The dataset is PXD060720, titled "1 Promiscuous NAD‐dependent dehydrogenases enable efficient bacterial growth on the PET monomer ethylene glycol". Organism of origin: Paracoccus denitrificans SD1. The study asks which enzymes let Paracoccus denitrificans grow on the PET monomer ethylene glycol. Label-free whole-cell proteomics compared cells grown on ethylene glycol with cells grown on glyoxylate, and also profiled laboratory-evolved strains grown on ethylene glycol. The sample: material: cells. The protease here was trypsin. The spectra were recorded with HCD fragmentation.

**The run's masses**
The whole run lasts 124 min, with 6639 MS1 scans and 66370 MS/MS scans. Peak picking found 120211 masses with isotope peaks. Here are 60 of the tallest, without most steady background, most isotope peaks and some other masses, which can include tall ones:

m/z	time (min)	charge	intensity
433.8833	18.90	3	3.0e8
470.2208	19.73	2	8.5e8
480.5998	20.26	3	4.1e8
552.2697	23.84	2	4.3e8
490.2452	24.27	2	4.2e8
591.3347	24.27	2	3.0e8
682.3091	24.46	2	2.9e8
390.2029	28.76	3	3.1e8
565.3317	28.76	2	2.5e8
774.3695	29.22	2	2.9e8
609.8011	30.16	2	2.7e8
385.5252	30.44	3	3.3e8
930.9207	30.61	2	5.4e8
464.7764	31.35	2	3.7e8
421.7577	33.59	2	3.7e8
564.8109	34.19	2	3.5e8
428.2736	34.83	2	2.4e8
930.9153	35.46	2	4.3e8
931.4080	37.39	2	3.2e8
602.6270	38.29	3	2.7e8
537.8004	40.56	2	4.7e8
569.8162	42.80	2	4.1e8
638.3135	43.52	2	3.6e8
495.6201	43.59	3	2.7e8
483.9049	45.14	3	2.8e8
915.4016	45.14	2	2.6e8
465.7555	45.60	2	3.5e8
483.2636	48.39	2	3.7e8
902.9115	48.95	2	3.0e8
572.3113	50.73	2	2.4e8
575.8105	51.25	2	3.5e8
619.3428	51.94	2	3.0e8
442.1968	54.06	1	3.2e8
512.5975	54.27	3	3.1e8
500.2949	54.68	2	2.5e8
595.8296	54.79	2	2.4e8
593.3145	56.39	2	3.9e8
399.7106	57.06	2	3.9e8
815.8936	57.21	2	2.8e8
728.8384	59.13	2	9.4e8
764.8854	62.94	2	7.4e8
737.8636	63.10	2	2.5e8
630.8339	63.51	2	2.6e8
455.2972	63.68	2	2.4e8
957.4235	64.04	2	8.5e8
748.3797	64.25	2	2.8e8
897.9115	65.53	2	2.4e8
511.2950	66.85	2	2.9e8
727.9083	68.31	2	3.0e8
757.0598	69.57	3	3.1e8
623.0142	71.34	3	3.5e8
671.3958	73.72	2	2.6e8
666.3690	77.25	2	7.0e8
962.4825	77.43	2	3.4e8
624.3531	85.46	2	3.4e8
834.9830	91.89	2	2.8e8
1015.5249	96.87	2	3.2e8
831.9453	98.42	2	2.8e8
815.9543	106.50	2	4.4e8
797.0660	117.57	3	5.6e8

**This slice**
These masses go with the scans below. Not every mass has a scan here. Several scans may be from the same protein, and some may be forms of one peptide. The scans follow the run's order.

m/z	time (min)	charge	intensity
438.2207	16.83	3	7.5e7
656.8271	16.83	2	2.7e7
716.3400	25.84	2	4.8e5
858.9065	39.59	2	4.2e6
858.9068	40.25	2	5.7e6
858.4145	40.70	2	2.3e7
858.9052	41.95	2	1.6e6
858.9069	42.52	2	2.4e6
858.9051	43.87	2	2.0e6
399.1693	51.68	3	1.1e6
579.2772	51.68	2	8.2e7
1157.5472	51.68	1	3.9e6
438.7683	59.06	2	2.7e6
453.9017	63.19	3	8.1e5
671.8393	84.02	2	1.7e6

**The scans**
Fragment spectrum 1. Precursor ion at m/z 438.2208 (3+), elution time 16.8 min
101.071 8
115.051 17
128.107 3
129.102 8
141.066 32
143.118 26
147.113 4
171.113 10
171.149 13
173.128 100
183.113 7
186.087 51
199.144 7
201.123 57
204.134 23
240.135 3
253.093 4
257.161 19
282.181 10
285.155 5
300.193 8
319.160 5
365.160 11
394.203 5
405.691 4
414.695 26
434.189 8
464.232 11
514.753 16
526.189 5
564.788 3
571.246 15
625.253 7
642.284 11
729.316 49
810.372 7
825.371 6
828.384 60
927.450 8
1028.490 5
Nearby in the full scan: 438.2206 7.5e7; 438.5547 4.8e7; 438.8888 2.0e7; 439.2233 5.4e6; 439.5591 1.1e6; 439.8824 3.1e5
Possible identities:
  GGAVTVVSAHDDGK | 0.99
From: Amino acid/amide ABC transporter substrate-binding protein, HAAT family (Pden_3932, A1B904)
Peak assignments:
147.113	y1
204.134	y2
319.160	y3
434.189	y4
571.246	y5
642.284	y6
729.316	y7
365.160	y7^2
828.384	y8
414.695	y8^2
927.450	y9
464.232	y9^2
1028.490	y10
514.753	y10^2
115.051	b2
186.087	b3
285.155	b4
129.102	y1-H2O
625.253	y6-NH3
810.372	y8-H2O
405.691	y8-H2O^2
257.161	a4
143.118	internal AV-CO
171.113	internal AV
171.149	internal VV-CO
173.128	internal VT-CO
183.113	internal VT-H2O
199.144	internal VV
201.123	internal VT
253.093	internal HD
282.181	internal VTV-H2O
300.193	internal VTV

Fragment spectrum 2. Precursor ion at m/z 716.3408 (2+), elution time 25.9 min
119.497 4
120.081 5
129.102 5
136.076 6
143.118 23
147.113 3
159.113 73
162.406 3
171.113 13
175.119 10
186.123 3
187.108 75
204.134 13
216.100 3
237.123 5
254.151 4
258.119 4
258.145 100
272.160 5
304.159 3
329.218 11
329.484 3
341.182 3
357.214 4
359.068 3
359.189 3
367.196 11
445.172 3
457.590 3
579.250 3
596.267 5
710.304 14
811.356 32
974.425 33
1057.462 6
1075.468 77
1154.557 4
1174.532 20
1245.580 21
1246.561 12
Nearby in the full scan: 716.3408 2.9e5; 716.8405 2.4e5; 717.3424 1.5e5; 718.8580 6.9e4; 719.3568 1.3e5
Possible identities:
  SVAVTYTNNDYGK | 0.99
From: Amino acid/amide ABC transporter substrate-binding protein, HAAT family (Pden_3932, A1B904)
Peak assignments:
147.113	y1
204.134	y2
367.196	y3
596.267	y5
710.304	y6
811.356	y7
974.425	y8
1075.468	y9
1174.532	y10
1245.580	y11
187.108	b2
258.145	b3
357.214	b4
129.102	y1-H2O
186.123	y2-H2O
1057.462	y9-H2O
159.113	a2
329.218	a4
143.118	internal VA-CO
171.113	internal VA
254.151	internal AVT-H2O
272.160	internal AVT
136.076	imm Y

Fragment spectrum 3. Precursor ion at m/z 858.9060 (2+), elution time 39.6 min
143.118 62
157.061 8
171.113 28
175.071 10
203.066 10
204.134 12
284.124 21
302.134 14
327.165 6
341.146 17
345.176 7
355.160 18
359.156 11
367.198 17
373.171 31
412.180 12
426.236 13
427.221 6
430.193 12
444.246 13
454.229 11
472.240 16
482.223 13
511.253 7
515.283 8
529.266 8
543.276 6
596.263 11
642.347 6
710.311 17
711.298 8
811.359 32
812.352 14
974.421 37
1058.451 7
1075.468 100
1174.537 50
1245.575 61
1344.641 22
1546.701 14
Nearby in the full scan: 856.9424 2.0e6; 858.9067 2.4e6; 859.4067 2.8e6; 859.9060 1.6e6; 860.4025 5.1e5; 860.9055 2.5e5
Relative to scan 2, the neutral mass is about 285.13 Da heavier. Recurring here: that scan's y3, y5, y6, y7, y8, y9, y10 and y11. Moved by the same mass: scan 2's b2 to 472.240 (b5 here), b3 to 543.276 (b6 here), b4 to 642.347 (b7 here).
Possible identities:
  GIN(deam)SVAVTYTNNDYGK | 0.98
From: Amino acid/amide ABC transporter substrate-binding protein, HAAT family (Pden_3932, A1B904)
Peak assignments:
204.134	y2
367.198	y3
482.223	y4
596.263	y5
710.311	y6
811.359	y7
974.421	y8
1075.468	y9
1174.537	y10
1245.575	y11
1344.641	y12
1546.701	y14
171.113	b2
373.171	b4
472.240	b5
543.276	b6
642.347	b7
1058.451	y9-NH3
355.160	b4-H2O
454.229	b5-H2O
143.118	a2
345.176	a4
444.246	a5
515.283	a6
175.071	internal N(deam)S-CO
203.066	internal N(deam)S
284.124	internal N(deam)SV-H2O
302.134	internal N(deam)SV

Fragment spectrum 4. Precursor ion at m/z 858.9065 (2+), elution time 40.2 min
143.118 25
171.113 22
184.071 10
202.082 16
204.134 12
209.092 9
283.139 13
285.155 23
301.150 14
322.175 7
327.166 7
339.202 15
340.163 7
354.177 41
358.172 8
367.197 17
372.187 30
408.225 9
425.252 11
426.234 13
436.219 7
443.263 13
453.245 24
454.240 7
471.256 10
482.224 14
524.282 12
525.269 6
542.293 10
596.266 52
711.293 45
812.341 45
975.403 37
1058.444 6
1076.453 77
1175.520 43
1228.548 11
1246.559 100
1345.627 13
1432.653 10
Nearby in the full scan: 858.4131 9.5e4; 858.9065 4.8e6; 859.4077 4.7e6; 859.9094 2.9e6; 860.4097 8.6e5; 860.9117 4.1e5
The same precursor as scan 3. A modification may sit on another residue here, which would move the fragments between the two sites. Shared peaks include that scan's b2, y2, y3, y4 and y5.
Possible identities:
  GINSVAVTYTN(deam)NDYGK | 0.90
  GINSVAVTYTNN(deam)DYGK | 0.10
The doubt is over which residue is modified.
From: Amino acid/amide ABC transporter substrate-binding protein, HAAT family (Pden_3932, A1B904)
Peak assignments (top candidate):
204.134	y2
367.197	y3
482.224	y4
596.266	y5
711.293	y6
812.341	y7
975.403	y8
1076.453	y9
1175.520	y10
1246.559	y11
1345.627	y12
1432.653	y13
171.113	b2
285.155	b3
372.187	b4
471.256	b5
542.293	b6
1058.444	y9-H2O
1228.548	y11-H2O
354.177	b4-H2O
453.245	b5-H2O
524.282	b6-H2O
525.269	b6-NH3
143.118	a2
443.263	a5
184.071	internal NS-H2O
202.082	internal NS
283.139	internal NSV-H2O
301.150	internal NSV

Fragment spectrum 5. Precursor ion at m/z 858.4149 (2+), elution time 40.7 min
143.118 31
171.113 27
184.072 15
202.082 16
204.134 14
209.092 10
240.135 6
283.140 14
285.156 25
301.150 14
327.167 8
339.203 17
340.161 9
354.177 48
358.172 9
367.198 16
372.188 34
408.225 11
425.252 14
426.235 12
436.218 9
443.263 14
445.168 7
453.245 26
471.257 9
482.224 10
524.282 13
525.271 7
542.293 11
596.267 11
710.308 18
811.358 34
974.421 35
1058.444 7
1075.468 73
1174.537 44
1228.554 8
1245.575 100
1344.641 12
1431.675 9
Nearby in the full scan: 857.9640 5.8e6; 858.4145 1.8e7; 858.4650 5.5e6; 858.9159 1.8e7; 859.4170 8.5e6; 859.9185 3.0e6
Compared with scan 3, this peptide measures about 0.98 Da lighter. Shared peaks include scan 3's y5, y6, y7, y8, y9, y10, y11 and y12. Moved by the same mass: that scan's b4 to 372.188, b5 to 471.257, b6 to 542.293.
Possible identities:
  GINSVAVTYTNNDYGK | 0.99
From: Amino acid/amide ABC transporter substrate-binding protein, HAAT family (Pden_3932, A1B904)
Peak assignments:
204.134	y2
367.198	y3
482.224	y4
596.267	y5
710.308	y6
811.358	y7
974.421	y8
1075.468	y9
1174.537	y10
1245.575	y11
1344.641	y12
1431.675	y13
171.113	b2
285.156	b3
372.188	b4
471.257	b5
542.293	b6
1058.444	y9-NH3
1228.554	y11-NH3
354.177	b4-H2O
453.245	b5-H2O
524.282	b6-H2O
525.271	b6-NH3
143.118	a2
443.263	a5
184.072	internal NS-H2O
202.082	internal NS
283.140	internal NSV-H2O
301.150	internal NSV
445.168	internal TNND

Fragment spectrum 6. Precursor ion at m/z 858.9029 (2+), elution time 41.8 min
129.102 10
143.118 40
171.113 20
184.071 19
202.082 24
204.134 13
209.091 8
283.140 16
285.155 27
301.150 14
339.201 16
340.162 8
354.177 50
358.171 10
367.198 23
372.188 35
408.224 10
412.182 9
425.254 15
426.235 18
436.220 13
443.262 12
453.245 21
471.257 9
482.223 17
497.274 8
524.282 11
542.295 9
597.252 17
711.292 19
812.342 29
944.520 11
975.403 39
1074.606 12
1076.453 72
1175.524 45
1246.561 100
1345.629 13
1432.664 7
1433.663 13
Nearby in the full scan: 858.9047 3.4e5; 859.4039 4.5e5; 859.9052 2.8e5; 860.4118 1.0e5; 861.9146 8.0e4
The same precursor as scan 3, but 2 min later. A modification may sit on another residue here, which would move the fragments between the two sites. Shared peaks include scan 3's b2, y2, y3 and y4.
Possible identities:
  GINSVAVTYTNN(deam)DYGK | 0.95
From: Amino acid/amide ABC transporter substrate-binding protein, HAAT family (Pden_3932, A1B904)
Peak assignments:
204.134	y2
367.198	y3
482.223	y4
597.252	y5
711.292	y6
812.342	y7
975.403	y8
1076.453	y9
1175.524	y10
1246.561	y11
1345.629	y12
1432.664	y13
171.113	b2
285.155	b3
372.188	b4
471.257	b5
542.295	b6
129.102	y1-H2O
354.177	b4-H2O
453.245	b5-H2O
524.282	b6-H2O
143.118	a2
443.262	a5
184.071	internal NS-H2O
202.082	internal NS
283.140	internal NSV-H2O
301.150	internal NSV

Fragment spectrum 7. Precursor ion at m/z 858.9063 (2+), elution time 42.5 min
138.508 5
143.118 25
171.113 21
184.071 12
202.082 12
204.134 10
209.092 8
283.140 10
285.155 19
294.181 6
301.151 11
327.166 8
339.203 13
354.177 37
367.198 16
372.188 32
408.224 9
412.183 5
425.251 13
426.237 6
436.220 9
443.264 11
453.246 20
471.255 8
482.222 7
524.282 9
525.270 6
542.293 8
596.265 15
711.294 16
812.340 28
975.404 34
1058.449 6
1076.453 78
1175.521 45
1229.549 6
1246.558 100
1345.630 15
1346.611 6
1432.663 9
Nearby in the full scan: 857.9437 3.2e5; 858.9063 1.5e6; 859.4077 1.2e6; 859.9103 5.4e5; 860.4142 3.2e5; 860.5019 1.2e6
Same precursor as scan 4, but 2 min later. Recurring here: that scan's y6, y7, y8, y9, y10, y11, y12 and y13.
Possible identities:
  GINSVAVTYTN(deam)NDYGK | 0.95
  GINSVAVTYTNN(deam)DYGK | 0.05
The doubt is over which residue is modified.
From: Amino acid/amide ABC transporter substrate-binding protein, HAAT family (Pden_3932, A1B904)
Peak assignments (top candidate):
204.134	y2
367.198	y3
482.222	y4
596.265	y5
711.294	y6
812.340	y7
975.404	y8
1076.453	y9
1175.521	y10
1246.558	y11
1345.630	y12
1432.663	y13
171.113	b2
285.155	b3
372.188	b4
471.255	b5
542.293	b6
1058.449	y9-H2O
354.177	b4-H2O
453.246	b5-H2O
524.282	b6-H2O
525.270	b6-NH3
143.118	a2
443.264	a5
184.071	internal NS-H2O
202.082	internal NS
283.140	internal NSV-H2O
301.151	internal NSV

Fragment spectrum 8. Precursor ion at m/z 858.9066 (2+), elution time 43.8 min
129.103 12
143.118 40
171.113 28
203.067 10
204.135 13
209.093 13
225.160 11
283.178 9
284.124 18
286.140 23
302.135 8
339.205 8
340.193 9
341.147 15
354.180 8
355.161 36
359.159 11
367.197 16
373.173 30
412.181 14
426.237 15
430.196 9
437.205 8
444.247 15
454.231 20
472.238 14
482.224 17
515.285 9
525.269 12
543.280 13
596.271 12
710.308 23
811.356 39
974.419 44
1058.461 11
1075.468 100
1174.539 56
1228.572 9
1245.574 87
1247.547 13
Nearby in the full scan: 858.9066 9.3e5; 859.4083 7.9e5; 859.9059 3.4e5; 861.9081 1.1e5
Same precursor as scan 4, but 4 min later. A modification may sit on another residue here, which would move the fragments between the two sites. Shared peaks include that scan's b2, y2, y3, y4 and y5.
Possible identities:
  GIN(deam)SVAVTYTNNDYGK | 0.99
From: Amino acid/amide ABC transporter substrate-binding protein, HAAT family (Pden_3932, A1B904)
Peak assignments:
204.135	y2
367.197	y3
482.224	y4
596.271	y5
710.308	y6
811.356	y7
974.419	y8
1075.468	y9
1174.539	y10
1245.574	y11
171.113	b2
286.140	b3
373.173	b4
472.238	b5
543.280	b6
129.103	y1-H2O
355.161	b4-H2O
454.231	b5-H2O
525.269	b6-H2O
143.118	a2
444.247	a5
515.285	a6
203.067	internal N(deam)S
284.124	internal N(deam)SV-H2O
302.135	internal N(deam)SV

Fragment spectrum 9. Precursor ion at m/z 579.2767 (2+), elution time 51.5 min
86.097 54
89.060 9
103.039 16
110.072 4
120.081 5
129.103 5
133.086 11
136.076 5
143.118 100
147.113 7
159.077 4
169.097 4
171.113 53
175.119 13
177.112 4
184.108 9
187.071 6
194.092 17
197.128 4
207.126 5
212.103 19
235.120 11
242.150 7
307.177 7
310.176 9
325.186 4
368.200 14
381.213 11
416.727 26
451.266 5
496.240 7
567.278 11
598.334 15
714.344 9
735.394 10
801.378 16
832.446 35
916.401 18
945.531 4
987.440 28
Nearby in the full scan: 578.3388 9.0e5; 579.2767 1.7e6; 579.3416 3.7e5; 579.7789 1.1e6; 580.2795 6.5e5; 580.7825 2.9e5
Possible identities:
  GLADSFADAYK | 0.99
From: Amino acid/amide ABC transporter substrate-binding protein, HAAT family (Pden_3932, A1B904)
Peak assignments:
147.113	y1
310.176	y2
381.213	y3
496.240	y4
567.278	y5
714.344	y6
801.378	y7
916.401	y8
987.440	y9
171.113	b2
242.150	b3
129.103	y1-H2O
143.118	a2
159.077	internal AD-CO
187.071	internal AD
86.097	imm L/I
120.081	imm F
136.076	imm Y

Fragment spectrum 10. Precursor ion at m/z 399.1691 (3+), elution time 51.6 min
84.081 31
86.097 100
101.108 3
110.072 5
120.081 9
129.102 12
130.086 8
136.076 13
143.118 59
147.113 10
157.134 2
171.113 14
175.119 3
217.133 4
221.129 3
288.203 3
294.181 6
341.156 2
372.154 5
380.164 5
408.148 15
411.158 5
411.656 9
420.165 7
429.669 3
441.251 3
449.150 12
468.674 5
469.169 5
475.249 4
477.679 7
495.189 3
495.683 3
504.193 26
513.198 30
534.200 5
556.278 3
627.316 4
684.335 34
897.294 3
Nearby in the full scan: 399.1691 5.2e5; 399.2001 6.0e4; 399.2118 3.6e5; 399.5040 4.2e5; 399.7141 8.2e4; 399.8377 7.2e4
Possible identities:
  GLADSFADAYK and a calcium ion in place of two protons (+37.947 Da), position not fixed by the fragments | 0.40
  none of these | 0.60
From: Amino acid/amide ABC transporter substrate-binding protein, HAAT family (Pden_3932, A1B904), if the peptide is right
Peak assignments:
147.113	y1
420.165	y7^2
477.679	y8^2
513.198	y9^2
380.164	y10^3
171.113	b2
129.102	y1-H2O
130.086	y1-NH3
411.158	y7-H2O^2
411.656	y7-NH3^2
468.674	y8-H2O^2
469.169	y8-NH3^2
504.193	y9-H2O^2
143.118	a2
84.081	imm K-NH3
86.097	imm L/I
101.108	imm K
120.081	imm F
136.076	imm Y

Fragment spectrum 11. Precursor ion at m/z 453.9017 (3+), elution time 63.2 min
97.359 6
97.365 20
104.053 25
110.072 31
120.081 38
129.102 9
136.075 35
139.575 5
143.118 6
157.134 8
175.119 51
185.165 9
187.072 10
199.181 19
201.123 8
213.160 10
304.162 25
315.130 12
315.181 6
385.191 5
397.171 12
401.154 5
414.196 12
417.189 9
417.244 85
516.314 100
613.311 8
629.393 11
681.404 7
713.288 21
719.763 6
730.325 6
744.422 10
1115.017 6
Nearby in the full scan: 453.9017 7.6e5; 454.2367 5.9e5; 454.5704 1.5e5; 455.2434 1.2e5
Possible identities:
  QGEVMADIVLER | 0.99
From: Amino acid/amide ABC transporter substrate-binding protein, HAAT family (Pden_3932, A1B904)
Peak assignments:
175.119	y1
304.162	y2
417.244	y3
516.314	y4
629.393	y5
744.422	y6
315.130	b3
414.196	b4
397.171	b4-NH3
713.288	b7-H2O
185.165	internal IV-CO
187.072	internal GE
213.160	internal IV
104.053	imm M

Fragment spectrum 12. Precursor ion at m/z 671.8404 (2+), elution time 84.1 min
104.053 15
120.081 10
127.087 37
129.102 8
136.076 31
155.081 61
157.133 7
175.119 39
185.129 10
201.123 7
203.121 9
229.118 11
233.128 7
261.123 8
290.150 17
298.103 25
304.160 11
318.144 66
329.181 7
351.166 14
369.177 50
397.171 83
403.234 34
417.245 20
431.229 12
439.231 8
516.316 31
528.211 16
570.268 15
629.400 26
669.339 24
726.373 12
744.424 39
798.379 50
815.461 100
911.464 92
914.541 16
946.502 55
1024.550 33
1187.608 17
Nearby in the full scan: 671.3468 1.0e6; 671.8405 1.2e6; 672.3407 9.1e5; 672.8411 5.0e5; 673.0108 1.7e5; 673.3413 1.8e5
Against scan 11, this peptide measures about 17.02 Da lighter. Recurring here: scan 11's y1, y2, y3, y4, y5 and y6. Shifted by that mass: that scan's b4 to 397.171.
Possible identities:
  (pyro)-QGEVMADIVLER | 0.90
From: Amino acid/amide ABC transporter substrate-binding protein, HAAT family (Pden_3932, A1B904)
Peak assignments:
175.119	y1
304.160	y2
417.245	y3
516.316	y4
629.400	y5
744.424	y6
815.461	y7
946.502	y8
298.103	b3
397.171	b4
528.211	b5
369.177	a4
201.123	internal EV-CO
229.118	internal EV
104.053	imm M
Probably co-isolated: GPYILEVMTYR (2+), giving b2 155.081, b3 318.144, b4 431.229, y3 439.231, y4 570.268, y5 669.339, y6 798.379, y7 911.464, y8 1024.550, y9 1187.608

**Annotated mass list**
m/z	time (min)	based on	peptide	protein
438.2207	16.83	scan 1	GGAVTVVSAHDDGK	Amino acid/amide ABC transporter substrate-binding protein, HAAT family (A1B904)
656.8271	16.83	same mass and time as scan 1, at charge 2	GGAVTVVSAHDDGK	Amino acid/amide ABC transporter substrate-binding protein, HAAT family (A1B904)
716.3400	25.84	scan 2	SVAVTYTNNDYGK	Amino acid/amide ABC transporter substrate-binding protein, HAAT family (A1B904)
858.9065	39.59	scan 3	GIN(deam)SVAVTYTNNDYGK	Amino acid/amide ABC transporter substrate-binding protein, HAAT family (A1B904)
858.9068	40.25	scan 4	GINSVAVTYTN(deam)NDYGK (site uncertain)	Amino acid/amide ABC transporter substrate-binding protein, HAAT family (A1B904)
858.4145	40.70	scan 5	GINSVAVTYTNNDYGK	Amino acid/amide ABC transporter substrate-binding protein, HAAT family (A1B904)
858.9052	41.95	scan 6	GINSVAVTYTNN(deam)DYGK	Amino acid/amide ABC transporter substrate-binding protein, HAAT family (A1B904)
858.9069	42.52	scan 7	GINSVAVTYTN(deam)NDYGK (site uncertain)	Amino acid/amide ABC transporter substrate-binding protein, HAAT family (A1B904)
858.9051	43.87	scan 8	GIN(deam)SVAVTYTNNDYGK	Amino acid/amide ABC transporter substrate-binding protein, HAAT family (A1B904)
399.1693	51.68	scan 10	GLADSFADAYK and a calcium ion in place of two protons (+37.947 Da), position not fixed by the fragments (only a guess)	Amino acid/amide ABC transporter substrate-binding protein, HAAT family (A1B904), if the peptide is right
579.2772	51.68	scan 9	GLADSFADAYK	Amino acid/amide ABC transporter substrate-binding protein, HAAT family (A1B904)
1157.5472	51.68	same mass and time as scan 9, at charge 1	GLADSFADAYK	Amino acid/amide ABC transporter substrate-binding protein, HAAT family (A1B904)
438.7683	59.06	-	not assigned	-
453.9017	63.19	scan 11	QGEVMADIVLER	Amino acid/amide ABC transporter substrate-binding protein, HAAT family (A1B904)
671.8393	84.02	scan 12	(pyro)-QGEVMADIVLER	Amino acid/amide ABC transporter substrate-binding protein, HAAT family (A1B904)

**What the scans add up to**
- Scans 1, 2, 3, 4, 5, 6, 7, 8, 9, 11 and 12: 5 peptides of Amino acid/amide ABC transporter substrate-binding protein, HAAT family (Pden_3932, A1B904). These scans cover residues 149-187 and 190-203 of its 394 residues. Scan 10 may belong here too.